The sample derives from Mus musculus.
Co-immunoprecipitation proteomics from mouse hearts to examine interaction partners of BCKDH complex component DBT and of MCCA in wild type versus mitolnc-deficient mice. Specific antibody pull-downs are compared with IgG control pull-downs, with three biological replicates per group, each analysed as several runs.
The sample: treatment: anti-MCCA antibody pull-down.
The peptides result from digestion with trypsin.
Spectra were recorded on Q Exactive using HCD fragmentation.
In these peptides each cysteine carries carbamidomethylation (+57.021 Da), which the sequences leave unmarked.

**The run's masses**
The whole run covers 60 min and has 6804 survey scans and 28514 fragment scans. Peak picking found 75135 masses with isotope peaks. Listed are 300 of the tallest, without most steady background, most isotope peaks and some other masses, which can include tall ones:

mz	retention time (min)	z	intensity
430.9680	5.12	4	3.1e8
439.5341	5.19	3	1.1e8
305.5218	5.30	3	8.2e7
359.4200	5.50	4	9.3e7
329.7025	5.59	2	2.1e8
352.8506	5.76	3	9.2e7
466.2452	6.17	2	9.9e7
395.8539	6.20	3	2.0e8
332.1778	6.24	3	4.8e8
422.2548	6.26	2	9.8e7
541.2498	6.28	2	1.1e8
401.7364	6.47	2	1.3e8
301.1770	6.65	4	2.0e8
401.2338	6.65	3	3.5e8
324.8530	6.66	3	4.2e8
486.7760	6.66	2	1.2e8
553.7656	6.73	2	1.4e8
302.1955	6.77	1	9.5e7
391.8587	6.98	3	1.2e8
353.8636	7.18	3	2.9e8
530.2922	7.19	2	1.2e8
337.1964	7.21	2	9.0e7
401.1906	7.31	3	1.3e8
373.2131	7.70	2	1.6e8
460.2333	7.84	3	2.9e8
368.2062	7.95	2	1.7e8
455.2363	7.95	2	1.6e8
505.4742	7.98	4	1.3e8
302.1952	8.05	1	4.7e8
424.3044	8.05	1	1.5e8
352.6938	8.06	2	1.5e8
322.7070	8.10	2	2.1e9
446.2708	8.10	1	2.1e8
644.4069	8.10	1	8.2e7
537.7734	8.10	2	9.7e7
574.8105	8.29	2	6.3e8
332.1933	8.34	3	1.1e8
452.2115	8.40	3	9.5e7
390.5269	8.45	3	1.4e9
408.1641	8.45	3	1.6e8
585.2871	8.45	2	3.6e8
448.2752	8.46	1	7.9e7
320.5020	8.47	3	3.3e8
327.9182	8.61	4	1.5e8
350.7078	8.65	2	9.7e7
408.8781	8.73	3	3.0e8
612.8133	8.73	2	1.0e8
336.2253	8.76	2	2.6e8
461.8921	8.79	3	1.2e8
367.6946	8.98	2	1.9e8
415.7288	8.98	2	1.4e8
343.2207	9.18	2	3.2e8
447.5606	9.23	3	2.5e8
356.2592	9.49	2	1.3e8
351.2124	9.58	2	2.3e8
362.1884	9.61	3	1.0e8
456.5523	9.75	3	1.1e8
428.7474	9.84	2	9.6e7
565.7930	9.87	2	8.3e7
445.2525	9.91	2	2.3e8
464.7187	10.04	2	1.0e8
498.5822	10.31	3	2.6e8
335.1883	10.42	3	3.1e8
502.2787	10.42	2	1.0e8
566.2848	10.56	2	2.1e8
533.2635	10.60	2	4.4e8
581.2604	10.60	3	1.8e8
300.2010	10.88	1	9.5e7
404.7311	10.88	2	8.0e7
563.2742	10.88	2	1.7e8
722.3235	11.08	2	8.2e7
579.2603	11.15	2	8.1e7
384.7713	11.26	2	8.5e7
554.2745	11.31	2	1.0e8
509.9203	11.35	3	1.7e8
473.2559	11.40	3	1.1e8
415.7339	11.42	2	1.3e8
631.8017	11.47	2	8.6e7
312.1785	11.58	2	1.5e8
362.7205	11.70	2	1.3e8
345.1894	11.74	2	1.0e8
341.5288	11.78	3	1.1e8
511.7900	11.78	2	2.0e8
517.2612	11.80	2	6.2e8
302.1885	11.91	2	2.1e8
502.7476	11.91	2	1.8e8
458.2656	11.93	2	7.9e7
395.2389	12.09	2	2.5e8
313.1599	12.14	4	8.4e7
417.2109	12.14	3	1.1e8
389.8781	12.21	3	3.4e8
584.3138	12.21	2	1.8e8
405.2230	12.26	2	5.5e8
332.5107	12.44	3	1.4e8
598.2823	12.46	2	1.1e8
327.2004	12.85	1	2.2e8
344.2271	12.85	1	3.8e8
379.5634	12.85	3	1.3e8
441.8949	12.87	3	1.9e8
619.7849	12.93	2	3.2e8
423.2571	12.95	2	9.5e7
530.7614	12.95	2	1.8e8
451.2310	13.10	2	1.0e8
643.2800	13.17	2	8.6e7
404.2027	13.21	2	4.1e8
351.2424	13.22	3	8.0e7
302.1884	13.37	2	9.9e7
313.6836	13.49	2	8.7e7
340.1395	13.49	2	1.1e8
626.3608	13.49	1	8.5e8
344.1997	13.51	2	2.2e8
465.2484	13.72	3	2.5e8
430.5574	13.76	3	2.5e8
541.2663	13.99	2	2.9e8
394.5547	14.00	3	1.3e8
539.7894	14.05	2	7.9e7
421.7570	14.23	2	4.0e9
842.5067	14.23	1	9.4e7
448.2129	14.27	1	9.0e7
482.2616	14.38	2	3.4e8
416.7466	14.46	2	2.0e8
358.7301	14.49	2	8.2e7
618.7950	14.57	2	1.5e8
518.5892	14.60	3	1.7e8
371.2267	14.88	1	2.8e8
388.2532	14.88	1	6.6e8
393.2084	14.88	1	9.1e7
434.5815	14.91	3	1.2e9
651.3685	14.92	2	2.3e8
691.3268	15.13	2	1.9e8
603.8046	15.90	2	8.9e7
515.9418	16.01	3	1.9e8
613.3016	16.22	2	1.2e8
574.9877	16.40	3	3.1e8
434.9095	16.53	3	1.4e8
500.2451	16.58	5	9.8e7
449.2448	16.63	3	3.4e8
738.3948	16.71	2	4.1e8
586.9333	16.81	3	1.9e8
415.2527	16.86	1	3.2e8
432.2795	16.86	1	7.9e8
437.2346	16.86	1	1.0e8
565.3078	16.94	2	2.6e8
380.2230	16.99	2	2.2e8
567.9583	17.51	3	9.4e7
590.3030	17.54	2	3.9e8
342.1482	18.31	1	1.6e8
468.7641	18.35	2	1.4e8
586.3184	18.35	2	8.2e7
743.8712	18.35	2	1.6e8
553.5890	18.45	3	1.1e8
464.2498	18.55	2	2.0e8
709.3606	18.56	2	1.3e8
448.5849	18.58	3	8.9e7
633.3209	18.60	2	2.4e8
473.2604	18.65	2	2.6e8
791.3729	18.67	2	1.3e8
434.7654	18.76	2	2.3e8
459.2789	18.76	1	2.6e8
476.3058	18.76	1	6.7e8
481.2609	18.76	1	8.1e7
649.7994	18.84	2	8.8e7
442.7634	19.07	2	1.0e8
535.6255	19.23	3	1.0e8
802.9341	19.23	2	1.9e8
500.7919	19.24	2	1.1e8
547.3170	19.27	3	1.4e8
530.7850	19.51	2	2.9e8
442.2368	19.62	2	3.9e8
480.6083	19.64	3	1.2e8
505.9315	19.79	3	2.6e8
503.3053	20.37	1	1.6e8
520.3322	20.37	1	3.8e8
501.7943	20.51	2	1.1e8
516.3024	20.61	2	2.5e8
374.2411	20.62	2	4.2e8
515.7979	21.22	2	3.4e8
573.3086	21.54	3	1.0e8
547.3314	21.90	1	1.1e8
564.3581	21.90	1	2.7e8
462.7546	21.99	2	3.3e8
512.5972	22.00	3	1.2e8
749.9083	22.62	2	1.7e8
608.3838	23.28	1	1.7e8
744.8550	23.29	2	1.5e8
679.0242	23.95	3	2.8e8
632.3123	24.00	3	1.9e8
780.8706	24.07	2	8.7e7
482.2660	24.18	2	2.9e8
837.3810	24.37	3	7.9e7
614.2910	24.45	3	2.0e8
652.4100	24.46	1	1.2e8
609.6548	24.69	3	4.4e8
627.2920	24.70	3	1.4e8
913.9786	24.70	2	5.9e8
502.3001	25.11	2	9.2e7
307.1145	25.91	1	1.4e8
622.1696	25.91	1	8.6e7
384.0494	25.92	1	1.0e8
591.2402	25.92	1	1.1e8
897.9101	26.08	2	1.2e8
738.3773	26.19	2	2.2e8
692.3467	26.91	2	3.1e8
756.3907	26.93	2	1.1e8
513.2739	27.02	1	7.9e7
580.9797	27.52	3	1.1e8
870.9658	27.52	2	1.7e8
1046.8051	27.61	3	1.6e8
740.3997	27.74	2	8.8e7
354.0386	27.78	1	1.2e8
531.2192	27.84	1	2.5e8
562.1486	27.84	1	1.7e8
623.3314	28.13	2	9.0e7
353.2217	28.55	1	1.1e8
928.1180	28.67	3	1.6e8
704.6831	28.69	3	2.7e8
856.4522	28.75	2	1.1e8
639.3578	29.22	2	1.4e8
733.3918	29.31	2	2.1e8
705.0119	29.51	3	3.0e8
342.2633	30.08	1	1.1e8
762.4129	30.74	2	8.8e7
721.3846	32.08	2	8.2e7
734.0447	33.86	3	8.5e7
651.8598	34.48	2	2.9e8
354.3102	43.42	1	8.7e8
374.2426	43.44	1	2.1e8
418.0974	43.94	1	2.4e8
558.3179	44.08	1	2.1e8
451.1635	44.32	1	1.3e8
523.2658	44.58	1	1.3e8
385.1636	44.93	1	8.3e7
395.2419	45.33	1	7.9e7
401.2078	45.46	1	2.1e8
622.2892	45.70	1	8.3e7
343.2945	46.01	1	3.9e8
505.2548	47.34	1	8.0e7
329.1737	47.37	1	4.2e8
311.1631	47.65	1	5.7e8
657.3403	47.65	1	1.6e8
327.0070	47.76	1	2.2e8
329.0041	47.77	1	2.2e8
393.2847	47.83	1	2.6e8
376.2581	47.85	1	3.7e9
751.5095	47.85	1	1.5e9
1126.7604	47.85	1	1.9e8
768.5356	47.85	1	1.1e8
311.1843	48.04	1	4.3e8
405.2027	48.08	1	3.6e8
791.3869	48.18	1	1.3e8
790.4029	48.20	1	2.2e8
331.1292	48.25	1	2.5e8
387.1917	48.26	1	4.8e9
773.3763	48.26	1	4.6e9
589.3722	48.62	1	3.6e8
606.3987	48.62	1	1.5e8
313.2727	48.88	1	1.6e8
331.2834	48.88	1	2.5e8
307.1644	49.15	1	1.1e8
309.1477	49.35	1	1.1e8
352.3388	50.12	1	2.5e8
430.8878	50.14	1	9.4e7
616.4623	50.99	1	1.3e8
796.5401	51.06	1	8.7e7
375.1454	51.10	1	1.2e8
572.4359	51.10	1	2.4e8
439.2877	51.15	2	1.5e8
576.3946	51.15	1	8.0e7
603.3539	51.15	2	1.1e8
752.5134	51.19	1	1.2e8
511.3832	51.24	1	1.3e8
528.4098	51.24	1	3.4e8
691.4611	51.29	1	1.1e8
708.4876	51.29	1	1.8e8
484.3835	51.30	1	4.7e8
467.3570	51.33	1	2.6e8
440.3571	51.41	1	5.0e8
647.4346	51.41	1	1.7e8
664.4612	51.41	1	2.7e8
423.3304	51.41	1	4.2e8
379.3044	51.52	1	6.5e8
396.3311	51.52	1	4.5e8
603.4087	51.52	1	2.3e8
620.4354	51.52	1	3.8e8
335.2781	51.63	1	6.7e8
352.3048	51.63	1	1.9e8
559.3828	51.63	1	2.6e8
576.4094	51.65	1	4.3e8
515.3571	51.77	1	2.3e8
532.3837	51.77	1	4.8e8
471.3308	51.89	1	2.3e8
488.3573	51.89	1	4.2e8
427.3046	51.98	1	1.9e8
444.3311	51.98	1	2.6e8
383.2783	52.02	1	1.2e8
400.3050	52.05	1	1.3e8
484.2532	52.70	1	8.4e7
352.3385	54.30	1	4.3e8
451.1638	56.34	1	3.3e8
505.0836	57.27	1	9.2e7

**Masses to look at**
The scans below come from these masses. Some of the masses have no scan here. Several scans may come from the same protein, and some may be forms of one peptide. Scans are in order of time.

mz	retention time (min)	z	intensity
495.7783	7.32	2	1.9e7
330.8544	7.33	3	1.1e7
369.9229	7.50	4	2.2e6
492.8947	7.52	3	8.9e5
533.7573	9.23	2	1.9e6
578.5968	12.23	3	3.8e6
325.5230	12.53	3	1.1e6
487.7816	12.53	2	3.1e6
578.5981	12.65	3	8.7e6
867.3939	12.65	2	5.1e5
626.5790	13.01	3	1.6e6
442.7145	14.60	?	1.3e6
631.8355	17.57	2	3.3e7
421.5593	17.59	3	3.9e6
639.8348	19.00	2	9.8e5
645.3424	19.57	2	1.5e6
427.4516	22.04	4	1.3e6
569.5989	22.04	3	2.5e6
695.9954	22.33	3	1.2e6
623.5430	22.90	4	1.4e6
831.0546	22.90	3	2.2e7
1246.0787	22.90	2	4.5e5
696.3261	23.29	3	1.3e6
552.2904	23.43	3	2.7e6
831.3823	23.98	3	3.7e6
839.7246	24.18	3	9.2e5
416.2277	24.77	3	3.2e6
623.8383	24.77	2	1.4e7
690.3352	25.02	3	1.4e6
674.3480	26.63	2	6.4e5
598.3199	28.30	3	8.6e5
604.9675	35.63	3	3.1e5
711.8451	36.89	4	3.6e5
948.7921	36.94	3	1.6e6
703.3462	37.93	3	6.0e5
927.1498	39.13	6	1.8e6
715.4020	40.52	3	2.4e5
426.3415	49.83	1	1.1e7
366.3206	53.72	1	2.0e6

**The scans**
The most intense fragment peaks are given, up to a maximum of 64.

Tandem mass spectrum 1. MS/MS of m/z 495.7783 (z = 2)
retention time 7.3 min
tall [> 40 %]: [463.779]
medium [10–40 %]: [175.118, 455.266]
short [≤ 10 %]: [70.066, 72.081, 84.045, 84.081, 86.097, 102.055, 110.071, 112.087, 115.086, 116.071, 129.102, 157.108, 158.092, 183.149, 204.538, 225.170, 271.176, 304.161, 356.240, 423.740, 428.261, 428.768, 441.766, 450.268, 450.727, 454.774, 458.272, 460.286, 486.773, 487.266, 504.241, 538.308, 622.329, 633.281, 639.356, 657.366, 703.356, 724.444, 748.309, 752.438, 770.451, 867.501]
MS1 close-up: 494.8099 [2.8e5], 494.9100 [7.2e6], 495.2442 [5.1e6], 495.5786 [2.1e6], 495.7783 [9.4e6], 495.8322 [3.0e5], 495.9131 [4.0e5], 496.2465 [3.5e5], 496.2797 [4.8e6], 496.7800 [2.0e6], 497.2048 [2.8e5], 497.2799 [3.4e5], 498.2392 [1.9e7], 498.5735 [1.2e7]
Annotated peaks:
mz,ion
175.118,y1 +R
460.286,y4 +ATL
304.161,y5++ +M[Oxidation]
703.356,b6
157.108,y1-H2O
158.092,y1-NH3
271.176,y2-NH3
657.366,y6-CH4SO
770.451,y7-CH4SO
538.308,b5-CH4SO
639.356,b6-CH4SO
752.438,b7-CH4SO
356.240,a3
463.779,prec-CH4SO++
486.773,prec-H2O++
487.266,prec-NH3++
86.097,imm(L/I)
112.087,imm(R-NH3)
Leading candidate: RLNM[Oxidation]ATLR (prob. 99%)

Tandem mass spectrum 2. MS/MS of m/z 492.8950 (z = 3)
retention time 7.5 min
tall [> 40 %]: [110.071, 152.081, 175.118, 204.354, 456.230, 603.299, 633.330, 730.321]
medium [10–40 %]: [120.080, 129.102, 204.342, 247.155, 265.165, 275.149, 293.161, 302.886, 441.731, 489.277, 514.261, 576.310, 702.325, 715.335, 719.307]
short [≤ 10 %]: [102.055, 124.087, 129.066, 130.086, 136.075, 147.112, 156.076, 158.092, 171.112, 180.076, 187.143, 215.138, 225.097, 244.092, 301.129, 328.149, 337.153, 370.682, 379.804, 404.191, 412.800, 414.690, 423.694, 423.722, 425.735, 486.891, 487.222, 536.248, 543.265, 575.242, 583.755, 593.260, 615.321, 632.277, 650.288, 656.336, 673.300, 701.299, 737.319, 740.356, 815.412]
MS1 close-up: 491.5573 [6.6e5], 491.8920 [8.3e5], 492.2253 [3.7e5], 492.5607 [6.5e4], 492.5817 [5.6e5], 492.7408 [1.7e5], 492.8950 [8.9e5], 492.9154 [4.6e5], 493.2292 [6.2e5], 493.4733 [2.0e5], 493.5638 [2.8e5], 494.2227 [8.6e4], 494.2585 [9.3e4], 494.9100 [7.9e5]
Annotated peaks:
mz,ion
175.118,y1 +R
456.230,y4 +GSH
603.299,y5 +F
740.356,y6 +H
370.682,y6++
180.076,b1 +[Acetyl]-H
293.161,b2 +L
536.248,b4 +EN
650.288,b5 +N
737.319,b6 +S
158.092,y1-NH3
583.755,y10-H2O++
275.149,b2-H2O
404.191,b3-H2O
632.277,b5-H2O
719.307,b6-H2O
152.081,a1
265.165,a2
486.891,prec-H2O+++
487.222,prec-NH3+++
225.097,int. SH
244.092,int. EN
102.055,imm(E)
110.071,imm(H)
120.080,imm(F)
Leading candidate: [Acetyl]-HLENNSHFGSHR (prob. 85%)

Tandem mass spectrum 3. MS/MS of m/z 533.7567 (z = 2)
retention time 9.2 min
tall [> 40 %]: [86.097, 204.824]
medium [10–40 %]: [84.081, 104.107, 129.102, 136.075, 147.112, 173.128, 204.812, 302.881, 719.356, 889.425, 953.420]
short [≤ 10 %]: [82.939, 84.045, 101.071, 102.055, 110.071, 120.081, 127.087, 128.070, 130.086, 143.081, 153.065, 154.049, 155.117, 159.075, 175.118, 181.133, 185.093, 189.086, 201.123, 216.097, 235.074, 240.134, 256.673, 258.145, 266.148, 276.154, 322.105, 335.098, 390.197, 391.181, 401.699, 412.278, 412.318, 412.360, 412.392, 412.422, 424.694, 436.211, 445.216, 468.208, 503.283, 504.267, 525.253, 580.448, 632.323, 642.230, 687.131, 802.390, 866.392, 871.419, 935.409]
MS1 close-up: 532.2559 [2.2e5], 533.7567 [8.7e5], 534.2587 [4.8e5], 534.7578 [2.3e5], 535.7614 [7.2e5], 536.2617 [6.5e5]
Annotated peaks:
mz,ion
147.112,y1 +K
276.154,y2 +E
390.197,y3 +N
503.283,y4 +L
632.323,y5 +Q[Deamidated]
719.356,y6 +S
866.392,y7 +M[Oxidation]
953.420,y8 +S
201.123,b2 +LS
129.102,y1-H2O
130.086,y1-NH3
258.145,y2-H2O
802.390,y7-CH4SO
424.694,y7-H2O++
889.425,y8-CH4SO
935.409,y8-H2O
468.208,y8-H2O++
173.128,a2
235.074,int. SM[Oxidation]
322.105,int. SM[Oxidation]S
84.045,imm(E-H2O)
84.081,imm(K-NH3)
86.097,imm(L/I)
102.055,imm(E)
Leading candidate: LSM[Oxidation]SQ[Deamidated]LNEK (prob. 65%) or LSM[Oxidation]SQLN[Deamidated]EK (prob. 30%)

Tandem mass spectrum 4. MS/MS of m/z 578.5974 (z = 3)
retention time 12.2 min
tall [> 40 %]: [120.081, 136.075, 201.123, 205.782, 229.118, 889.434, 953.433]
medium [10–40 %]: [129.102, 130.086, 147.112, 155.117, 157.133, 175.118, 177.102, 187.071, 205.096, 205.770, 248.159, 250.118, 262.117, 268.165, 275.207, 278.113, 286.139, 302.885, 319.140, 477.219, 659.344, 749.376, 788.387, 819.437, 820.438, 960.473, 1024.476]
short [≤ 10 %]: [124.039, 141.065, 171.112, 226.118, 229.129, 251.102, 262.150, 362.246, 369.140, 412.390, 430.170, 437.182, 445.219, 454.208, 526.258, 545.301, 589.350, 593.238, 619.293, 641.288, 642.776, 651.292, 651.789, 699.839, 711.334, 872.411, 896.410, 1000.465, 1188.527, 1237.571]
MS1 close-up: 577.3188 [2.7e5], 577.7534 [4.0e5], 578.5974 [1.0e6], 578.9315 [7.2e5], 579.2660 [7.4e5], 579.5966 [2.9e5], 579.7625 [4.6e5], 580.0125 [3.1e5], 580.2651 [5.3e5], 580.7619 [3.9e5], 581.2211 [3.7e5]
Annotated peaks:
mz,ion
147.112,y1 +K
275.207,y2 +K
749.376,y7
896.410,y8 +M[Oxidation]
953.433,y9 +G
477.219,y9++
1024.476,y10 +A
651.292,y12++ +NY
229.118,b2 +VE
286.139,b3 +G
129.102,y1-H2O
130.086,y1-NH3
889.434,y9-CH4SO
445.219,y9-CH4SO++
960.473,y10-CH4SO
1237.571,y12-CH4SO
619.293,y12-CH4SO++
642.776,y12-NH3++
201.123,a2
319.140,int. GFN
120.081,imm(F)
136.075,imm(Y)
651.789,y12++ iso1
Leading candidate: VEGFNYAGM[Oxidation]GNSTN[Deamidated]KK (prob. 65%) or VEGFNYAGM[Oxidation]GN[Deamidated]STNKK (prob. 30%)

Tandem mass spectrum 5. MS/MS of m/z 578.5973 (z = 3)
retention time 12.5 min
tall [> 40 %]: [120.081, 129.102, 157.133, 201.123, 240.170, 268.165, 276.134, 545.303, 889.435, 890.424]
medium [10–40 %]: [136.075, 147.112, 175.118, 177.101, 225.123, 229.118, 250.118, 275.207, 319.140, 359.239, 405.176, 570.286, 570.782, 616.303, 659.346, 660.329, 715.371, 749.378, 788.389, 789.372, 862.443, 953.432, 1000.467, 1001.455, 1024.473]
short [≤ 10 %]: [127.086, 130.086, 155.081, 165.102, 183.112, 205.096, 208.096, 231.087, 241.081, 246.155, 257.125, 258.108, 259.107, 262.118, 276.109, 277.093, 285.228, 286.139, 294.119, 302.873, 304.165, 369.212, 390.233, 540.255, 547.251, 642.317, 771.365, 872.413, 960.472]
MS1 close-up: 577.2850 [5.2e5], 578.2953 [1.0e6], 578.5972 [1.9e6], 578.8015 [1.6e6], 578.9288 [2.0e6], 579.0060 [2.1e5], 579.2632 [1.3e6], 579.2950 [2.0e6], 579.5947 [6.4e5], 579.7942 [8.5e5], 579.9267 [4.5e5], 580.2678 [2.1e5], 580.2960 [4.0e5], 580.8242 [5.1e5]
Annotated peaks:
mz,ion
147.112,y1 +K
275.207,y2 +K
390.233,y3 +N[Deamidated]
749.378,y7
953.432,y9 +GM[Oxidation]
1024.473,y10 +A
229.118,b2 +VE
286.139,b3 +G
547.251,b5 +FN
129.102,y1-H2O
130.086,y1-NH3
889.435,y9-CH4SO
960.472,y10-CH4SO
201.123,a2
120.081,imm(F)
136.075,imm(Y)
Leading candidate: VEGFNYAGM[Oxidation]GNSTN[Deamidated]KK (prob. 90%) or VEGFNYAGM[Oxidation]GN[Deamidated]STNKK (prob. 5%)

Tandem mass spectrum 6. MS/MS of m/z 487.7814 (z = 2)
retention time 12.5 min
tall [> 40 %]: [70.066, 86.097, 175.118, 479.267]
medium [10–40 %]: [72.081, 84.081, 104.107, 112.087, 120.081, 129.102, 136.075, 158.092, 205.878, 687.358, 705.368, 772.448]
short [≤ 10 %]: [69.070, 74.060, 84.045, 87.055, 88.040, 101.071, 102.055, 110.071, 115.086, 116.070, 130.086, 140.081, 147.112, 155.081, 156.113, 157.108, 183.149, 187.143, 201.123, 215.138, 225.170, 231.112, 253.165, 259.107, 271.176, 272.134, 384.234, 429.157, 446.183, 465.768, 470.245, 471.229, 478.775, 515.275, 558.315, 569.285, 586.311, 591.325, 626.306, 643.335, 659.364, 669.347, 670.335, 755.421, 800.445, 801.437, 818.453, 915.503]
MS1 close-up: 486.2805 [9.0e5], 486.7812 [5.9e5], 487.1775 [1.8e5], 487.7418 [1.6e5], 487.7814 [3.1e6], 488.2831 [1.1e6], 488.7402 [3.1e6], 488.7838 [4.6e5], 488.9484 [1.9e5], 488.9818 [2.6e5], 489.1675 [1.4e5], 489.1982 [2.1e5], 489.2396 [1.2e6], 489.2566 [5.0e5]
Annotated peaks:
mz,ion
175.118,y1 +R
591.325,y5
705.368,y6 +N
818.453,y7 +L
384.234,b3 +RLN
515.275,b4 +M
586.311,b5 +A
687.358,b6 +T
800.445,b7 +L
157.108,y1-H2O
158.092,y1-NH3
271.176,y2-NH3
253.165,b2-NH3
569.285,b5-NH3
669.347,b6-H2O
670.335,b6-NH3
558.315,a5
659.364,a6
772.448,a7
478.775,prec-H2O++
479.267,prec-NH3++
187.143,int. TL-CO
215.138,int. TL
74.060,imm(T)
86.097,imm(L/I)
87.055,imm(N)
112.087,imm(R-NH3)
Leading candidate: RLNMATLR (prob. 99%)

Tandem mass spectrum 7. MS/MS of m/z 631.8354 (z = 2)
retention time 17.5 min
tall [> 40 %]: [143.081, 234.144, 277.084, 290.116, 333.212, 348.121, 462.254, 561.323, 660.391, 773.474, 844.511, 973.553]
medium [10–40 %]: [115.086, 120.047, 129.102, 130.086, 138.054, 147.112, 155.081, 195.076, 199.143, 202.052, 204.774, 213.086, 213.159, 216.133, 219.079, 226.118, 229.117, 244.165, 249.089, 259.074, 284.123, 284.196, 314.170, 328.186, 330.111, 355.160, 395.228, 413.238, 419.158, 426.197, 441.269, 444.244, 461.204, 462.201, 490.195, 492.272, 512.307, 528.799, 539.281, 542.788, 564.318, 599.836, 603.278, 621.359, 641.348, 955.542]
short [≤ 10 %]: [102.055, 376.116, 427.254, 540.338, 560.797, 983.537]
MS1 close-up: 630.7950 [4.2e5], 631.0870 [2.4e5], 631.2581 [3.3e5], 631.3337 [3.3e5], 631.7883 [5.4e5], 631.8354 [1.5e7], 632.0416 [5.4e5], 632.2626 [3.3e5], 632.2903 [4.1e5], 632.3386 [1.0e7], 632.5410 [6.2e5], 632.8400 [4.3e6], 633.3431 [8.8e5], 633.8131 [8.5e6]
Annotated peaks:
mz,ion
147.112,y1 +K
234.144,y2 +S
333.212,y3 +V
462.254,y4 +E
561.323,y5 +V
660.391,y6 +V
773.474,y7 +L
844.511,y8 +A
973.553,y9 +E
560.797,y10++ +M[Oxidation]
143.081,b2 +AA
290.116,b3 +M[Oxidation]
419.158,b4 +E
490.195,b5 +A
603.278,b6 +L
129.102,y1-H2O
130.086,y1-NH3
216.133,y2-H2O
444.244,y4-H2O
955.542,y9-H2O
528.799,y10-CH4SO++
226.118,b3-CH4SO
355.160,b4-CH4SO
426.197,b5-CH4SO
539.281,b6-CH4SO
115.086,a2
462.201,a5
599.836,prec-CH4SO++
199.143,int. VV
213.159,int. LV
219.079,int. AM[Oxidation]
229.117,int. VE
249.089,int. M[Oxidation]E-CO
259.074,int. M[Oxidation]E-H2O
277.084,int. M[Oxidation]E
284.196,int. ALV
314.170,int. EAL
328.186,int. VVE
330.111,int. AM[Oxidation]E-H2O
348.121,int. AM[Oxidation]E
413.238,int. EALV
427.254,int. VVEV
441.269,int. LVVE
461.204,int. M[Oxidation]EAL
102.055,imm(E)
Leading candidate: AAM[Oxidation]EALVVEVSK (prob. 99%)

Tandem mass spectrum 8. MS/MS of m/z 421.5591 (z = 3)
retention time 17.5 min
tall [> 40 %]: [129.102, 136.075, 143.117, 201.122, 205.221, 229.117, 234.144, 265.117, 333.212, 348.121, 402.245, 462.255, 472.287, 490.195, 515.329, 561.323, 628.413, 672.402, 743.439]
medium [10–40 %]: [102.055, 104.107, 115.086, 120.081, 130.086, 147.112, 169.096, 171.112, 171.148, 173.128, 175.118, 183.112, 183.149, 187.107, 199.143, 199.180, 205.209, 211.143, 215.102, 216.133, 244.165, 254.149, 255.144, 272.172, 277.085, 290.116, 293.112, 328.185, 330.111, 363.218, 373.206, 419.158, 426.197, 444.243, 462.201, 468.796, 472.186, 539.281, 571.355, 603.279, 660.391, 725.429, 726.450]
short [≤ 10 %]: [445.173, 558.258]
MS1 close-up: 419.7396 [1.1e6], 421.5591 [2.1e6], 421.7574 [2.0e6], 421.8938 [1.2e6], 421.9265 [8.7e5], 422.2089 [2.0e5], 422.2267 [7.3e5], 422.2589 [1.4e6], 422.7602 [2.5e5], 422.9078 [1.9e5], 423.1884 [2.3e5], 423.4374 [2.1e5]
The same neutral mass as scan 7, in a different charge state and at about the same time. Shared peaks include scan 7's b5, b6, y1, y2, y3, y4, y5 and y6.
Annotated peaks:
mz,ion
147.112,y1 +K
234.144,y2 +S
333.212,y3 +V
462.255,y4 +E
561.323,y5 +V
660.391,y6 +V
290.116,b3 +AAM[Oxidation]
419.158,b4 +E
490.195,b5 +A
603.279,b6 +L
129.102,y1-H2O
130.086,y1-NH3
216.133,y2-H2O
444.243,y4-H2O
426.197,b5-CH4SO
472.186,b5-H2O
539.281,b6-CH4SO
115.086,a2
462.201,a5
328.185,int. VVE
330.111,int. AM[Oxidation]E-H2O
348.121,int. AM[Oxidation]E
102.055,imm(E)
Leading candidate: AAM[Oxidation]EALVVEVSK (prob. 99%)

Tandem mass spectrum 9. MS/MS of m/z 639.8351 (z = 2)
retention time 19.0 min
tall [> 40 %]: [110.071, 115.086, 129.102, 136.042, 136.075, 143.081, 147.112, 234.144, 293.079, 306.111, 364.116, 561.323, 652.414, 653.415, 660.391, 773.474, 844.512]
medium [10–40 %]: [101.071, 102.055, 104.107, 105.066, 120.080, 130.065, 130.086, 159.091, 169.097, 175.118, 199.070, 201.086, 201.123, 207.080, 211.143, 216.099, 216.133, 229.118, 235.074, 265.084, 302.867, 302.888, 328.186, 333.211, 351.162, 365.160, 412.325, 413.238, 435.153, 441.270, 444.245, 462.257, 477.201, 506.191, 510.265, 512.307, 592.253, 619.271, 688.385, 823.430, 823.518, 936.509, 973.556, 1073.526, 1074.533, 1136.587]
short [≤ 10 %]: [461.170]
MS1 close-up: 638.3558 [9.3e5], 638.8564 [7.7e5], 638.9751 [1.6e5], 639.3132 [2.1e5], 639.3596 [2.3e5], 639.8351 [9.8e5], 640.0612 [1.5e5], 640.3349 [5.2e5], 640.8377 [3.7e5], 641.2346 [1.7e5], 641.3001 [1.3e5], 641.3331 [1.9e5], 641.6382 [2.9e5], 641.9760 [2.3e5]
Relative to scan 7, this peptide measures about 16.00 Da heavier. The peaks in common include scan 7's y2, y3, y4, y5, y6, y7, y8 and y9. Moved by the same mass: scan 7's b3 to 306.111, b4 to 435.153, b5 to 506.191, b6 to 619.271.
Annotated peaks:
mz,ion
147.112,y1 +K
234.144,y2 +S
333.211,y3 +V
462.257,y4 +E
561.323,y5 +V
660.391,y6 +V
773.474,y7 +L
844.512,y8 +A
973.556,y9 +E
1136.587,y10 +M[Dioxidation]
143.081,b2 +AA
306.111,b3 +M[Dioxidation]
435.153,b4 +E
506.191,b5 +A
619.271,b6 +L
129.102,y1-H2O
130.086,y1-NH3
216.133,y2-H2O
444.245,y4-H2O
115.086,a2
328.186,int. VVE
364.116,int. AM[Dioxidation]E
413.238,int. EALV
441.270,int. LVVE
477.201,int. M[Dioxidation]EAL
102.055,imm(E)
Leading candidate: AAM[Dioxidation]EALVVEVSK (prob. 90%)

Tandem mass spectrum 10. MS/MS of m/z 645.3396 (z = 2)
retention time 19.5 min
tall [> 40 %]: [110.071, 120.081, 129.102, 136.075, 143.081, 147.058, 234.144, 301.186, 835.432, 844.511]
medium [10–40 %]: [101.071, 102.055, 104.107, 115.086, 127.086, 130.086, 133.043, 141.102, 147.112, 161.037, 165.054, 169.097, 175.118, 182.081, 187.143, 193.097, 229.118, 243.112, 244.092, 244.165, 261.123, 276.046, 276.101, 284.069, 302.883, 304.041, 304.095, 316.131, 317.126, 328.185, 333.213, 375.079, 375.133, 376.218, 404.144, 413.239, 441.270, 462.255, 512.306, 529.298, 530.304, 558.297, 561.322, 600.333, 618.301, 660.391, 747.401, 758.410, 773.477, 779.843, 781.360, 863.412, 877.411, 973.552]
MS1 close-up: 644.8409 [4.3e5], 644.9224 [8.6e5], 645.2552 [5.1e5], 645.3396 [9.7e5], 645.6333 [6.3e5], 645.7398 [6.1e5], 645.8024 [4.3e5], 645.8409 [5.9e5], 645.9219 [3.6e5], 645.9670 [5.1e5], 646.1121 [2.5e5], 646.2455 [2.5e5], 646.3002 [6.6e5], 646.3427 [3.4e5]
Annotated peaks:
mz,ion
147.112,y1 +K
234.144,y2 +S
333.213,y3 +V
462.255,y4 +E
561.322,y5 +V
660.391,y6 +V
773.477,y7 +L
844.511,y8 +A
973.552,y9 +E
317.126,b3 +[Carbamyl]-AAM
129.102,y1-H2O
130.086,y1-NH3
102.055,imm(E)
Leading candidate: [Carbamyl]-AAMEALVVEVSK (prob. 35%)

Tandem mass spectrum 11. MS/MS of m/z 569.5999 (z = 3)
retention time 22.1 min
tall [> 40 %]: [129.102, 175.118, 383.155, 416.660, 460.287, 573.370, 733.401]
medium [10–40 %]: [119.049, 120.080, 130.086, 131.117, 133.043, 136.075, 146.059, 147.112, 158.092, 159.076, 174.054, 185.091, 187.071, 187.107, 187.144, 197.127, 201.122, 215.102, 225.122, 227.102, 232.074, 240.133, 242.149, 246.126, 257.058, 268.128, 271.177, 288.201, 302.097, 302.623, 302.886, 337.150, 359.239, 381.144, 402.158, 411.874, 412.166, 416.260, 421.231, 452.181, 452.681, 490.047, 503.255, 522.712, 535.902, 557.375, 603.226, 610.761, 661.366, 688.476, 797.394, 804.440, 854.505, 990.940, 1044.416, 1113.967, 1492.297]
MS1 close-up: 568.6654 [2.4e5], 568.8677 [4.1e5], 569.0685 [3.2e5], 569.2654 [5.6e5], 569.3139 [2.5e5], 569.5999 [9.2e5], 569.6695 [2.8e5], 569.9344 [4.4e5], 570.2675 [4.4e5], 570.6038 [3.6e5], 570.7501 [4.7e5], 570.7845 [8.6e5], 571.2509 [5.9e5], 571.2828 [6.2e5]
Annotated peaks:
mz,ion
175.118,y1 +R
288.201,y2 +L
359.239,y3 +A
460.287,y4 +T
573.370,y5 +I
733.401,y6 +C
804.440,y7 +A
242.149,b2 +LQ
381.144,b6++
416.660,b7++ +A
452.181,b8++ +A
158.092,y1-NH3
271.177,y2-NH3
225.122,b2-NH3
133.043,imm(C(cam))
Leading candidate: LQISHEAAACITALR + an iron(III) ion in place of three protons (+52.911 Da) (site open) (prob. 90%)

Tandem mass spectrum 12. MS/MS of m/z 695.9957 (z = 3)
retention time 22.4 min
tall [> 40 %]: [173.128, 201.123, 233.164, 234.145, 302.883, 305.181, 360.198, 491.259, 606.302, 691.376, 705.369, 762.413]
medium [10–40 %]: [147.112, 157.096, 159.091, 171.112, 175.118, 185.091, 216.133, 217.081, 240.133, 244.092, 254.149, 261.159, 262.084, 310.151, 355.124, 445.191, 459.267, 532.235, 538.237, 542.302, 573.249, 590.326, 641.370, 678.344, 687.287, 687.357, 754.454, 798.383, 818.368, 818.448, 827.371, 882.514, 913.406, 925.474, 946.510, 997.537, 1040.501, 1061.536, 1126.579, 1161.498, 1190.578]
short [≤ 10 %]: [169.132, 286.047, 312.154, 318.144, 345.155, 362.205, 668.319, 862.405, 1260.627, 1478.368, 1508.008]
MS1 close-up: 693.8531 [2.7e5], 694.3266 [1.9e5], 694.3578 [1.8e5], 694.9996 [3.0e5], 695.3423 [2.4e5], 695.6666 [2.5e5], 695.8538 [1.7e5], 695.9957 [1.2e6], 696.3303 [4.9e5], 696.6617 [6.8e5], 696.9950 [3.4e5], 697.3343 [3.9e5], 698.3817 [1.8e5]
Annotated peaks:
mz,ion
147.112,y1 +K
234.145,y2 +S
305.181,y3 +A
491.259,y4 +W
590.326,y5 +V
691.376,y6 +T
762.413,y7 +A
925.474,y8 +Y
1040.501,y9 +N[Deamidated]
827.371,y14++
913.406,y16++ +TA
261.159,b2 +LF
362.205,b3 +T
798.383,b7
1161.498,b10 +M[Oxidation]TN[Deamidated]
216.133,y2-H2O
818.368,y14-H2O++
233.164,a2
310.151,int. TAH
345.155,int. WAS
159.091,imm(W)
Leading candidate: LFTAHNNM[Oxidation]TN[Deamidated]YATVWASK (prob. 98%)

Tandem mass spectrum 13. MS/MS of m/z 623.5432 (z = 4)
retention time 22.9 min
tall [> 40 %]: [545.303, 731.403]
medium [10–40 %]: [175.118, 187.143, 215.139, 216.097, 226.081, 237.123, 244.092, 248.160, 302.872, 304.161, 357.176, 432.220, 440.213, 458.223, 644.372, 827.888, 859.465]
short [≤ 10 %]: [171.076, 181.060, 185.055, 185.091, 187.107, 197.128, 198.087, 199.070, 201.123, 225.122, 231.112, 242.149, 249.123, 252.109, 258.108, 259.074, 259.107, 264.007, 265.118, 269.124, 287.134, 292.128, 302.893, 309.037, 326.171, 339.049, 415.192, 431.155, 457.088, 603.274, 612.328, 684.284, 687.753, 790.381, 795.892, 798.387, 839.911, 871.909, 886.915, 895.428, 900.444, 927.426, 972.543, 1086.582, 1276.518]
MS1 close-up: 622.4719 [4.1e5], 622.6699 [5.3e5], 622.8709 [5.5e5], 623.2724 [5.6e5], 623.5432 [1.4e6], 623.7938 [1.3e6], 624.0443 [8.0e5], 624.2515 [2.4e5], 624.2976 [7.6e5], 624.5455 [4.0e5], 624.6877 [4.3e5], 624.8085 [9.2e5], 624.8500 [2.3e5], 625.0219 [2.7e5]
Annotated peaks:
mz,ion
175.118,y1 +R
304.161,y2 +E
432.220,y3 +Q
545.303,y4 +L
644.372,y5 +V
731.403,y6 +S
859.465,y7 +Q
972.543,y8 +L
1086.582,y9 +N
612.328,y10++ +H
798.387,y13++ +EQD
871.909,y14++ +M[Oxidation]
244.092,b2 +NE
357.176,b3 +L
458.223,b4 +T
287.134,y2-NH3
415.192,y3-NH3
839.911,y14-CH4SO++
927.426,y15-NH3++
226.081,b2-H2O
440.213,b4-H2O
603.274,b5-H2O
216.097,a2
187.107,int. SV
187.143,int. LT-CO
197.128,int. LT-H2O
215.139,int. LT
237.123,int. TY-CO
242.149,int. LQ
252.109,int. HN
258.108,int. EQ
265.118,int. TY
292.128,int. YQ
Leading candidate: NELTYQM[Oxidation]EQDHNLQSVLQER (prob. 99%)

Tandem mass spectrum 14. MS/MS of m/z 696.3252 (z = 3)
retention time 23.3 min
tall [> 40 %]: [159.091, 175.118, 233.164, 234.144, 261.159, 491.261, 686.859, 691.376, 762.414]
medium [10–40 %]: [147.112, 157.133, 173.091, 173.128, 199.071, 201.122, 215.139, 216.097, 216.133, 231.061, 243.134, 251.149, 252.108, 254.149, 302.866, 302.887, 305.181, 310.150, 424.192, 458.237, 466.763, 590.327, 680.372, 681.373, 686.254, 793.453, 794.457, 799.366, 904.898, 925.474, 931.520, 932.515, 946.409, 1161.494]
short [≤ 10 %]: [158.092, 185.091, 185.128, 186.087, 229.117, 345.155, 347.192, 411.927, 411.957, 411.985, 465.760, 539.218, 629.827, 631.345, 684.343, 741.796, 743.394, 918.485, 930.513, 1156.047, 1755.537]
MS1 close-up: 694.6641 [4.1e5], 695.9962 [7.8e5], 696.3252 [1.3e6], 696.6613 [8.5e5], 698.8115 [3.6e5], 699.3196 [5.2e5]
Annotated peaks:
mz,ion
147.112,y1 +K
234.144,y2 +S
305.181,y3 +A
491.261,y4 +W
590.327,y5 +V
691.376,y6 +T
762.414,y7 +A
925.474,y8 +Y
261.159,b2 +LF
684.343,b6
799.366,b7 +N[Deamidated]
946.409,b8 +M[Oxidation]
1161.494,b10 +TN
216.133,y2-H2O
904.898,y16-NH3++
233.164,a2
173.091,int. TA
173.128,int. TV-CO
201.122,int. TV
216.097,int. TN
252.108,int. HN
310.150,int. TAH
345.155,int. WAS
424.192,int. TAHN
458.237,int. ATVW
159.091,imm(W)
Leading candidate: LFTAHNN[Deamidated]M[Oxidation]TNYATVWASK at M+1 (prob. 90%)

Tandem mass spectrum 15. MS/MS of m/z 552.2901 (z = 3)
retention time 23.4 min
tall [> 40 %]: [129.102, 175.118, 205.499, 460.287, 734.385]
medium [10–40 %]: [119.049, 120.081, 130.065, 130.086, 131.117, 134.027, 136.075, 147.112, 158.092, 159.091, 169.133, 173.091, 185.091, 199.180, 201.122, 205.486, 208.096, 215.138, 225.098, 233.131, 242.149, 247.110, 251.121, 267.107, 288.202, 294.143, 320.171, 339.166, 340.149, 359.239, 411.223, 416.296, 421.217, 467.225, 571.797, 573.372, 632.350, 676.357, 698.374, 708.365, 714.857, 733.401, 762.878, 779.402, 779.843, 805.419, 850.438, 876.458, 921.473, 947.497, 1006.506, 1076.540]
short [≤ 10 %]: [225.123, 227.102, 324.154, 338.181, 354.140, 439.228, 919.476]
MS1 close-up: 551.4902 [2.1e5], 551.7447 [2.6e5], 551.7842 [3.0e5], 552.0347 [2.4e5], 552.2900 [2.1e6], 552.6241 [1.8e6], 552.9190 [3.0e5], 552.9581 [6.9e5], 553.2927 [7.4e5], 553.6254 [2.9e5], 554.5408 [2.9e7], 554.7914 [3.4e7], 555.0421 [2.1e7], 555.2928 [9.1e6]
Annotated peaks: no assignments
Leading candidate: no confident match

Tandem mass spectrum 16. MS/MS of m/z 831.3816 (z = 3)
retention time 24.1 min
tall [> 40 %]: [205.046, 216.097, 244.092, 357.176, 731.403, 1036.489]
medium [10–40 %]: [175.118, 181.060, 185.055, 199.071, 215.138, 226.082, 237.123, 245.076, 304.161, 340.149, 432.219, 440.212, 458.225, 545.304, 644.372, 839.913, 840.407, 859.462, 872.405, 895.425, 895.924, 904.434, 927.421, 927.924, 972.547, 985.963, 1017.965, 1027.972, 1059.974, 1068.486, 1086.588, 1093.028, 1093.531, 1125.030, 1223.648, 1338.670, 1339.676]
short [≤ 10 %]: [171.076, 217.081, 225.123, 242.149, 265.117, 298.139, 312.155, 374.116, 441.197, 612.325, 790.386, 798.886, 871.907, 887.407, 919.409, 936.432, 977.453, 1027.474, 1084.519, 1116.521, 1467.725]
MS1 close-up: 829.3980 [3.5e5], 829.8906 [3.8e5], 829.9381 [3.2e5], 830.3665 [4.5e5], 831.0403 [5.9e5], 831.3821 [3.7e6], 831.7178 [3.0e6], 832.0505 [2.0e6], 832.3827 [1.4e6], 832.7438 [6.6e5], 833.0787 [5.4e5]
Against scan 13, this peptide measures about 0.98 Da heavier. Recurring here: that scan's y3, y4, y5, y6, y7, y8, y9 and y10++. Moved by the same mass, divided by the ion's charge: scan 13's y13++ to 798.886, y14++ to 872.405.
Annotated peaks:
mz,ion
175.118,y1 +R
304.161,y2 +E
432.219,y3 +Q
545.304,y4 +L
644.372,y5 +V
731.403,y6 +S
859.462,y7 +Q
972.547,y8 +L
1086.588,y9 +N
1223.648,y10 +H
612.325,y10++
1338.670,y11 +D
1467.725,y12 +Q[Deamidated]
798.886,y13++ +E
872.405,y14++ +M[Oxidation]
936.432,y15++ +Q
1017.965,y16++ +Y
1068.486,y17++ +T
1125.030,y18++ +L
244.092,b2 +NE
357.176,b3 +L
458.225,b4 +T
840.407,y14-CH4SO++
904.434,y15-CH4SO++
927.421,y15-H2O++
927.924,y15-NH3++
985.963,y16-CH4SO++
1036.489,y17-CH4SO++
1059.974,y17-NH3++
1093.028,y18-CH4SO++
1116.521,y18-NH3++
226.082,b2-H2O
340.149,b3-NH3
440.212,b4-H2O
441.197,b4-NH3
216.097,a2
215.138,int. LT
217.081,int. Q[Deamidated]D-CO
237.123,int. TY-CO
242.149,int. LQ
245.076,int. Q[Deamidated]D
265.117,int. TY
374.116,int. EQ[Deamidated]D
1093.531,y18-CH4SO++ iso1
1339.676,y11 iso1
Leading candidate: NELTYQM[Oxidation]EQ[Deamidated]DHNLQSVLQER (prob. 90%) or NELTYQ[Deamidated]M[Oxidation]EQDHNLQSVLQER (prob. 5%)

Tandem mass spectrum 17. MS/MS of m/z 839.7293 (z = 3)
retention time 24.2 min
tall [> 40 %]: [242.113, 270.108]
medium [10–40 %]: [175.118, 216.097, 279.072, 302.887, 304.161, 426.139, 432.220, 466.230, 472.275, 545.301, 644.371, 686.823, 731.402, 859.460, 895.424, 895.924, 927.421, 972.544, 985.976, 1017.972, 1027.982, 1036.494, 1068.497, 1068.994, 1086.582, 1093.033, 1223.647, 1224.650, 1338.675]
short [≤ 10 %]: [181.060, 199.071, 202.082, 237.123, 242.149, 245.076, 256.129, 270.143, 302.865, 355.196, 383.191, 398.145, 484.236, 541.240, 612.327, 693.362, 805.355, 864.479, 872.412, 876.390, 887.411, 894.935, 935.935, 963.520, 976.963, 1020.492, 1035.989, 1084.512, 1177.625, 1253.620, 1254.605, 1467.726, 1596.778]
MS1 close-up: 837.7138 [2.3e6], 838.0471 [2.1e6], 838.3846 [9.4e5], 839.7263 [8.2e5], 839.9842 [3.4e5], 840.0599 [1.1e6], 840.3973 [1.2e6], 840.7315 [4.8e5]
Against scan 13, the neutral mass is about 26.02 Da heavier. Recurring here: that scan's y3, y4, y5, y6, y7, y8, y9 and y10++. Moved by the same mass: scan 13's b2 to 270.108, b3 to 383.191, b4 to 484.236.
Annotated peaks:
mz,ion
175.118,y1 +R
304.161,y2 +E
432.220,y3 +Q
545.301,y4 +L
644.371,y5 +V
731.402,y6 +S
859.460,y7 +Q
972.544,y8 +L
1086.582,y9 +N
1223.647,y10 +H
612.327,y10++
1338.675,y11 +D
935.935,y15++
270.108,b2 +[Delta:H(2)C(2)]-NE
383.191,b3 +L
484.236,b4 +T
927.421,y15-NH3++
466.230,b4-H2O
242.113,a2
355.196,a3
216.097,int. QS
242.149,int. LQ
1224.650,y10 iso1
Leading candidate: [Delta:H(2)C(2)]-NELTYQM[Oxidation]EQDHNLQSVLQER (prob. 85%)

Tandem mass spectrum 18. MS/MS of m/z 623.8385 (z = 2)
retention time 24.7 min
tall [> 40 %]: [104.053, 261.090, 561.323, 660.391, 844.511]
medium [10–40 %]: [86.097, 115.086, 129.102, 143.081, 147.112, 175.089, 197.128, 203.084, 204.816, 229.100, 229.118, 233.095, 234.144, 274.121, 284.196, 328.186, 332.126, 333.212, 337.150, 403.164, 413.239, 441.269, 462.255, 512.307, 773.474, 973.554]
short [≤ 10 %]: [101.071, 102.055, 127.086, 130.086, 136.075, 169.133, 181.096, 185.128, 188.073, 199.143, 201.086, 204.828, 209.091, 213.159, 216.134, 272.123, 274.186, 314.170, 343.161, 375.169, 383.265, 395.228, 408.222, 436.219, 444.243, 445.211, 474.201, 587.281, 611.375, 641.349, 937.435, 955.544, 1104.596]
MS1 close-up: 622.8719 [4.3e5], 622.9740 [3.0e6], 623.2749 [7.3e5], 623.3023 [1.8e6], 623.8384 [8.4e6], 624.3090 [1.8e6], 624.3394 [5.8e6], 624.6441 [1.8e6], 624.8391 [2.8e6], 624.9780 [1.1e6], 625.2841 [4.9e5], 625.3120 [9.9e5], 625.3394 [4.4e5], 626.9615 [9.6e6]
Against scan 8, this peptide measures about 15.99 Da lighter. Recurring here: scan 8's y1, y2, y3, y4, y5 and y6. Moved by the same mass: that scan's b3 to 274.121, b4 to 403.164, b5 to 474.201, b6 to 587.281.
Annotated peaks:
mz,ion
147.112,y1 +K
234.144,y2 +S
333.212,y3 +V
462.255,y4 +E
561.323,y5 +V
660.391,y6 +V
773.474,y7 +L
844.511,y8 +A
973.554,y9 +E
1104.596,y10 +M
143.081,b2 +AA
274.121,b3 +M
403.164,b4 +E
474.201,b5 +A
587.281,b6 +L
129.102,y1-H2O
130.086,y1-NH3
216.134,y2-H2O
444.243,y4-H2O
955.544,y9-H2O
115.086,a2
375.169,a4
175.089,int. AM-CO
185.128,int. AL
199.143,int. VV
201.086,int. EA
203.084,int. AM
213.159,int. LV
229.118,int. VE
233.095,int. ME-CO
261.090,int. ME
284.196,int. ALV
314.170,int. EAL
328.186,int. VVE
332.126,int. AME
383.265,int. ALVV
413.239,int. EALV
441.269,int. LVVE
445.211,int. MEAL
86.097,imm(L/I)
102.055,imm(E)
104.053,imm(M)
Leading candidate: AAMEALVVEVSK (prob. 99%)

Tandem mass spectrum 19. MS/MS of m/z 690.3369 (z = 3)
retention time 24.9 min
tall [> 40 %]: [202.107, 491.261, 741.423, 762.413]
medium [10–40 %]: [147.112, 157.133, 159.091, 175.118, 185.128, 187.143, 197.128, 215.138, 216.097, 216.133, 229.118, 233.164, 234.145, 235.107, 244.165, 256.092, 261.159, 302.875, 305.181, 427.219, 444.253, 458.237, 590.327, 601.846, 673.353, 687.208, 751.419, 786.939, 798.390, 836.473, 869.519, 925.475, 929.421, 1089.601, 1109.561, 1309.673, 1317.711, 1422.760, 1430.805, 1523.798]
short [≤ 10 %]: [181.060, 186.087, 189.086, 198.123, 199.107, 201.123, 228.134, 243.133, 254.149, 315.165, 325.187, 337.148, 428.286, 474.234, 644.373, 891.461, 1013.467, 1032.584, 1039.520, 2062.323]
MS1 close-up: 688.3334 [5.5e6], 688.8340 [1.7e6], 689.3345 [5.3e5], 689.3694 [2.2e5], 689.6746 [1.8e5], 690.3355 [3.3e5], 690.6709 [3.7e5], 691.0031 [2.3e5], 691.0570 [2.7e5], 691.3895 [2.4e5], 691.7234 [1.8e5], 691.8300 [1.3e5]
Relative to scan 12, this peptide measures about 16.98 Da lighter. Shared peaks include that scan's b7, y1, y2, y3, y4, y5, y7 and y8.
Annotated peaks:
mz,ion
147.112,y1 +K
234.145,y2 +S
305.181,y3 +A
491.261,y4 +W
590.327,y5 +V
762.413,y7 +AT
925.475,y8 +Y
1039.520,y9 +N
261.159,b2 +LF
798.390,b7
929.421,b8 +M
216.133,y2-H2O
474.234,y4-NH3
233.164,a2
458.237,int. ATVW
159.091,imm(W)
Leading candidate: LFTAHNNMTNYATVWASK (prob. 99%)

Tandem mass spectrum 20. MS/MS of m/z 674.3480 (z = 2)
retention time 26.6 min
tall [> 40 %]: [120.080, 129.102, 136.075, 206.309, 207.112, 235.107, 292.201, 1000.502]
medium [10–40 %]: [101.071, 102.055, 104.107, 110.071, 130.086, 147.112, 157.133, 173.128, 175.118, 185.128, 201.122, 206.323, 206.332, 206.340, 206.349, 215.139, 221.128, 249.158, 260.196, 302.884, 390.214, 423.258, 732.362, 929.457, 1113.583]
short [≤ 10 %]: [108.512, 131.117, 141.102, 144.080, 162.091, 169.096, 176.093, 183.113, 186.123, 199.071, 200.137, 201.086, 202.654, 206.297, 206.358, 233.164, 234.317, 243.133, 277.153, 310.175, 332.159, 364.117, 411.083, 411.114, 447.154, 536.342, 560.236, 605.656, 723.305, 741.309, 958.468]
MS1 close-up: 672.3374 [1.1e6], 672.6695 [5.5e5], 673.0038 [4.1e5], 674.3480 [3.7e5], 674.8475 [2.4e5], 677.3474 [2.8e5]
Annotated peaks:
mz,ion
147.112,y1 +K
260.196,y2 +I
423.258,y3 +Y
536.342,y4 +I
929.457,y7 +EM[Dioxidation]T
1000.502,y8 +A
1113.583,y9 +I
235.107,b2 +SF
129.102,y1-H2O
130.086,y1-NH3
207.112,a2
364.117,int. AEM[Dioxidation]
102.055,imm(E)
120.080,imm(F)
136.075,imm(Y)
Leading candidate: SFIAEM[Dioxidation]TIYIK (prob. 90%)

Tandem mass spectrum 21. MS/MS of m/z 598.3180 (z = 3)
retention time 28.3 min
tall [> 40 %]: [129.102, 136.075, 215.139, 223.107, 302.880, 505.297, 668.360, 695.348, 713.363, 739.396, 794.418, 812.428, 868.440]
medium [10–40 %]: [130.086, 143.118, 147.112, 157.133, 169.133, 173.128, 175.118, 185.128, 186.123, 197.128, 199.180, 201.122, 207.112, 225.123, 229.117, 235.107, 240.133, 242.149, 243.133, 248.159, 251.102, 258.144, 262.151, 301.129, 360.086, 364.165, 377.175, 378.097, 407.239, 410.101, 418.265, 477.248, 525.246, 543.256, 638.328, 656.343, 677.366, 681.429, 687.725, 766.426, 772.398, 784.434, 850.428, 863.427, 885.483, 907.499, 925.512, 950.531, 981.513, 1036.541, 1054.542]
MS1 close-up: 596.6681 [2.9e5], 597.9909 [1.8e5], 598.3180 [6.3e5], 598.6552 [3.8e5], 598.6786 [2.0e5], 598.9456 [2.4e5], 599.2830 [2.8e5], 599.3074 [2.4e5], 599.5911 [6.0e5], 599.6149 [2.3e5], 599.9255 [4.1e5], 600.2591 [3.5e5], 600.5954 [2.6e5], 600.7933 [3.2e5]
Annotated peaks:
mz,ion
147.112,y1 +K
248.159,y2 +T
418.265,y4 +GL
505.297,y5 +S
668.360,y6 +Y
739.396,y7 +A
868.440,y8 +E
243.133,b2 +Q[Deamidated]L
543.256,b4 +YH
656.343,b5 +L
713.363,b6 +G
812.428,b7 +V
925.512,b8 +I
129.102,y1-H2O
130.086,y1-NH3
201.122,y4-NH3++
850.428,y8-H2O
225.123,b2-H2O
525.246,b4-H2O
638.328,b5-H2O
695.348,b6-H2O
794.418,b7-H2O
907.499,b8-H2O
1036.541,b9-H2O
215.139,a2
784.434,a7
207.112,int. AY-CO
223.107,int. YS-CO
235.107,int. AY
240.133,int. SGL-H2O
251.102,int. YS
258.144,int. SGL
301.129,int. YH
407.239,int. HLGV
136.075,imm(Y)
Leading candidate: Q[Deamidated]LYHLGVIEAYSGLTK (prob. 99%)

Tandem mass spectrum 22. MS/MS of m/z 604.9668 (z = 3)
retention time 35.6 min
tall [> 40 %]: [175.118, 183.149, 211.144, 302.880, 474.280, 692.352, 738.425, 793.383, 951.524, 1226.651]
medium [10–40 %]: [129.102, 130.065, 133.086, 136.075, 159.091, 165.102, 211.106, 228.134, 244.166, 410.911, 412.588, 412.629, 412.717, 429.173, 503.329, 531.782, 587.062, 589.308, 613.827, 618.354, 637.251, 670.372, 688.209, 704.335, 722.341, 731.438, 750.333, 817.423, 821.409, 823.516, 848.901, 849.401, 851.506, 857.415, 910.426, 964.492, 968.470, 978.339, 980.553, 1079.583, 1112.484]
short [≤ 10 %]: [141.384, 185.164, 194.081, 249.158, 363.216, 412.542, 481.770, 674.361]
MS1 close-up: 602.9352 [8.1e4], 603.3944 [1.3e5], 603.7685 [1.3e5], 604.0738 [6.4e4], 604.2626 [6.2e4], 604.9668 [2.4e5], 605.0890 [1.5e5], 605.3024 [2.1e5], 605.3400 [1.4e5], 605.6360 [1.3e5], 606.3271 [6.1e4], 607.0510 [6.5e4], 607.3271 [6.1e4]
Annotated peaks:
mz,ion
175.118,y1 +R
474.280,y3 +WI
589.308,y4 +D
704.335,y5 +D
817.423,y6 +I
964.492,y7 +F
793.383,y13++
857.415,y14++ +Q
228.134,b2 +VQ
637.251,b6
750.333,b7 +I
849.401,b8 +V
848.901,y14-NH3++
211.106,b2-NH3
722.341,a7
821.409,a8
159.091,imm(W)
Leading candidate: VQSDGQIVFIDDWIR with a sodium ion in place of a proton (+21.982 Da) (unlocalised) (prob. 90%)

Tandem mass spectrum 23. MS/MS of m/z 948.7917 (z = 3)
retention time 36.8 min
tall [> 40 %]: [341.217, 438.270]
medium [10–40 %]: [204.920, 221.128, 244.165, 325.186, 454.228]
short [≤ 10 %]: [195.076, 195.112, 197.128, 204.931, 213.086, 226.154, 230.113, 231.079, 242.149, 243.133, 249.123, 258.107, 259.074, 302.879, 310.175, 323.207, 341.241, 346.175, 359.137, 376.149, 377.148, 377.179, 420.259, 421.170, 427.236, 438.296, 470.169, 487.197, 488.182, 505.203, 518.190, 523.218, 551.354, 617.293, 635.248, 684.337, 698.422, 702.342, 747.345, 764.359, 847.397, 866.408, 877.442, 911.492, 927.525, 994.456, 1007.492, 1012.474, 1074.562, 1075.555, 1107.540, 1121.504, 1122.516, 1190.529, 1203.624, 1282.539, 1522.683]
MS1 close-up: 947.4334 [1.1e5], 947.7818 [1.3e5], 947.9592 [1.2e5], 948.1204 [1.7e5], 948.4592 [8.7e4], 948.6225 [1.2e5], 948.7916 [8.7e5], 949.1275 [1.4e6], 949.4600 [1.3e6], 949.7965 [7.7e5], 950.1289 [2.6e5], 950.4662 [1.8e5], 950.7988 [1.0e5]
Annotated peaks:
mz,ion
244.165,y2 +PK
341.217,y3 +P
438.270,y4 +P
551.354,y5 +I
698.422,y6 +F
927.525,y8 +TQ
1074.562,y9 +M[Oxidation]
249.123,b2 +TF
346.175,b3 +P
702.342,b6 +VQE
1012.474,b8 +YF
226.154,y2-H2O
323.207,y3-H2O
420.259,y4-H2O
427.236,b4-H2O
684.337,b6-H2O
847.397,b7-H2O
994.456,b8-H2O
1107.540,b9-H2O
221.128,a2
195.112,int. PP
197.128,int. PV
230.113,int. TQ
242.149,int. IQ
243.133,int. LE
258.107,int. QE
325.186,int. PVQ
359.137,int. QM[Oxidation]T-H2O
377.148,int. QM[Oxidation]T
377.179,int. TQF
421.170,int. QEY
454.228,int. PVQE
505.203,int. QM[Oxidation]TQ
518.190,int. LEDC
617.293,int. PVQEY
764.359,int. PVQEYF
Leading candidate: TFPVQEYFLEDCIQM[Oxidation]TQFIPPPK (prob. 99%)

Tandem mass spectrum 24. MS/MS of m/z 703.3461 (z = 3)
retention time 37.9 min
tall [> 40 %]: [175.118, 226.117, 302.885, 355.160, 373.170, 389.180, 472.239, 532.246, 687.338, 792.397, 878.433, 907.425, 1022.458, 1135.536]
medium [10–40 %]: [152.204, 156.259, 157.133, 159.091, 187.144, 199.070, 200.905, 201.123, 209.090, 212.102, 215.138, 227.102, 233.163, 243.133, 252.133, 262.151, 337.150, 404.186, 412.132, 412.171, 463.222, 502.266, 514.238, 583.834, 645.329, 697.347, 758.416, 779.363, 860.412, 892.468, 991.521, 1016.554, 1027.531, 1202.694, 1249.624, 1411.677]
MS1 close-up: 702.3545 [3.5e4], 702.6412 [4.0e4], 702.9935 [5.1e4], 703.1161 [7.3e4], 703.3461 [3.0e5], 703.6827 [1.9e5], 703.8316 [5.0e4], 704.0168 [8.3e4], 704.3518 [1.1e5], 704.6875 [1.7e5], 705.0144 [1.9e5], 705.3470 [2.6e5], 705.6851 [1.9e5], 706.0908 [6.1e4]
Annotated peaks:
mz,ion
175.118,y1 +R
404.186,y3 +ND
532.246,y4 +Q
645.329,y5 +I
792.397,y6 +F
907.425,y7 +D
1022.458,y8 +D
1135.536,y9 +L
1411.677,y11 +YI
373.170,b3 +[Acetyl]-TTQ
472.239,b4 +V
697.347,b6 +PQ
860.412,b7 +Y
514.238,y4-H2O
227.102,b2-H2O
355.160,b3-H2O
226.117,int. PQ
389.180,int. PQY
502.266,int. PQYI
Leading candidate: [Acetyl]-TTQVPQYILDDFIQNDR (prob. 90%)

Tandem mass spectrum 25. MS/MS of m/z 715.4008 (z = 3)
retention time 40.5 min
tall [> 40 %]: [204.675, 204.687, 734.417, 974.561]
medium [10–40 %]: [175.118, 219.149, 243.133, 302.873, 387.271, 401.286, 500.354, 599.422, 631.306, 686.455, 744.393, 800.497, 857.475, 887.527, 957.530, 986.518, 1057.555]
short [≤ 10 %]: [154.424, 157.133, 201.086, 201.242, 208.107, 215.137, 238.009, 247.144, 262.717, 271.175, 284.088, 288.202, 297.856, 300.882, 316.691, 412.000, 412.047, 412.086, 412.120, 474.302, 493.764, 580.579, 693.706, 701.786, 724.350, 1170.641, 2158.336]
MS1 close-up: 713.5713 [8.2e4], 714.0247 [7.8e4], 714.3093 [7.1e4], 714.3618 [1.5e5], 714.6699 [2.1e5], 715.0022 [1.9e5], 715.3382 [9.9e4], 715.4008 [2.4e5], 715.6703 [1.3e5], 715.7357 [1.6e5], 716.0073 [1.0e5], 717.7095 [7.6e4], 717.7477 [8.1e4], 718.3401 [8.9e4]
Annotated peaks:
mz,ion
175.118,y1 +R
288.202,y2 +I
401.286,y3 +I
500.354,y4 +V
599.422,y5 +V
686.455,y6 +S
800.497,y7 +N
887.527,y8 +S
974.561,y9 +S
631.306,b5
744.393,b6 +I
857.475,b7 +L
986.518,b8 +E
493.764,b8++
1057.555,b9 +A
1170.641,b10 +I
271.175,y2-NH3
957.530,y9-NH3
201.086,int. EA
215.137,int. EI-CO
243.133,int. EI
Leading candidate: [Delta:H(2)C(2)]-KFEAEILEAISSNSVVIIR (prob. 65%)

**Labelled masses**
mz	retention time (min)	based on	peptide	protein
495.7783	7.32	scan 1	RLNM[Oxidation]ATLR	Dhx9
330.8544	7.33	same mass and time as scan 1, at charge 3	RLNM[Oxidation]ATLR	Dhx9
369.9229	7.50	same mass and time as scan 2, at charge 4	[Acetyl]-HLENNSHFGSHR	Dhx9
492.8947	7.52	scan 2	[Acetyl]-HLENNSHFGSHR	Dhx9
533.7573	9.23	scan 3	LSM[Oxidation]SQ[Deamidated]LNEK (site uncertain)	Dhx9
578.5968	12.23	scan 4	VEGFNYAGM[Oxidation]GNSTN[Deamidated]KK (site uncertain)	Dhx9
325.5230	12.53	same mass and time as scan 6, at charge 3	RLNMATLR	Dhx9
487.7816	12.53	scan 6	RLNMATLR	Dhx9
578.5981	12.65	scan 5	VEGFNYAGM[Oxidation]GNSTN[Deamidated]KK (site uncertain)	Dhx9
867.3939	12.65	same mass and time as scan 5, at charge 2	VEGFNYAGM[Oxidation]GNSTN[Deamidated]KK (site uncertain)	Dhx9
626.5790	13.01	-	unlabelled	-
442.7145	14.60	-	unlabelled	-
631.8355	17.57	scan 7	AAM[Oxidation]EALVVEVSK	Dhx9
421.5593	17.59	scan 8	AAM[Oxidation]EALVVEVSK	Dhx9
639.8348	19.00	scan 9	AAM[Dioxidation]EALVVEVSK	Dhx9
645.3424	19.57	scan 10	[Carbamyl]-AAMEALVVEVSK (only a guess)	Dhx9, if the peptide is right
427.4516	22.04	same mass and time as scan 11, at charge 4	LQISHEAAACITALR with an iron(III) ion in place of three protons (+52.911 Da) (unlocalised)	a variant or close relative of Dhx9
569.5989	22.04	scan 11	LQISHEAAACITALR plus an iron(III) ion in place of three protons (+52.911 Da), site not determined	a variant or close relative of Dhx9
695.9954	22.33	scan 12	LFTAHNNM[Oxidation]TN[Deamidated]YATVWASK	Dhx9
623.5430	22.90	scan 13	NELTYQM[Oxidation]EQDHNLQSVLQER	Dhx9
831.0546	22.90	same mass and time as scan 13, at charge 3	NELTYQM[Oxidation]EQDHNLQSVLQER	Dhx9
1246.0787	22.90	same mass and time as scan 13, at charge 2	NELTYQM[Oxidation]EQDHNLQSVLQER	Dhx9
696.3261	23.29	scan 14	LFTAHNN[Deamidated]M[Oxidation]TNYATVWASK at M+1	Dhx9
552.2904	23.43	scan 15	unlabelled	-
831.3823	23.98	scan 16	NELTYQM[Oxidation]EQ[Deamidated]DHNLQSVLQER (site uncertain)	Dhx9
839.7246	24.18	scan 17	[Delta:H(2)C(2)]-NELTYQM[Oxidation]EQDHNLQSVLQER	Dhx9
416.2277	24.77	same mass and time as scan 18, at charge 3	AAMEALVVEVSK	Dhx9
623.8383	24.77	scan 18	AAMEALVVEVSK	Dhx9
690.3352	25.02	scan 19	LFTAHNNMTNYATVWASK	Dhx9
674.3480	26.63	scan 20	SFIAEM[Dioxidation]TIYIK	Dhx9
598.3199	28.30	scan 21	Q[Deamidated]LYHLGVIEAYSGLTK	Dhx9
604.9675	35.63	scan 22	VQSDGQIVFIDDWIR, carrying a sodium ion in place of a proton (+21.982 Da) at an undetermined site	Dhx9
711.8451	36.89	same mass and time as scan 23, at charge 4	TFPVQEYFLEDCIQM[Oxidation]TQFIPPPK	Dhx9
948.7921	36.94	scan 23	TFPVQEYFLEDCIQM[Oxidation]TQFIPPPK	Dhx9
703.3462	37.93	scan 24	[Acetyl]-TTQVPQYILDDFIQNDR	Dhx9
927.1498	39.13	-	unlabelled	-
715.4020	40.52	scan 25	[Delta:H(2)C(2)]-KFEAEILEAISSNSVVIIR (uncertain)	Dhx9, if the peptide is right
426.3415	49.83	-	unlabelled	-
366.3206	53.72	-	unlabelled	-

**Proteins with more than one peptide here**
- Scans 1, 2, 3, 4, 5, 6, 7, 8, 9, 11, 12, 13, 14, 16, 17, 18, 19, 20, 21, 22, 23 and 24: 13 peptides of ATP-dependent RNA helicase A (Dhx9, O70133) or of its close relatives. Scans 10 and 25 may belong here too.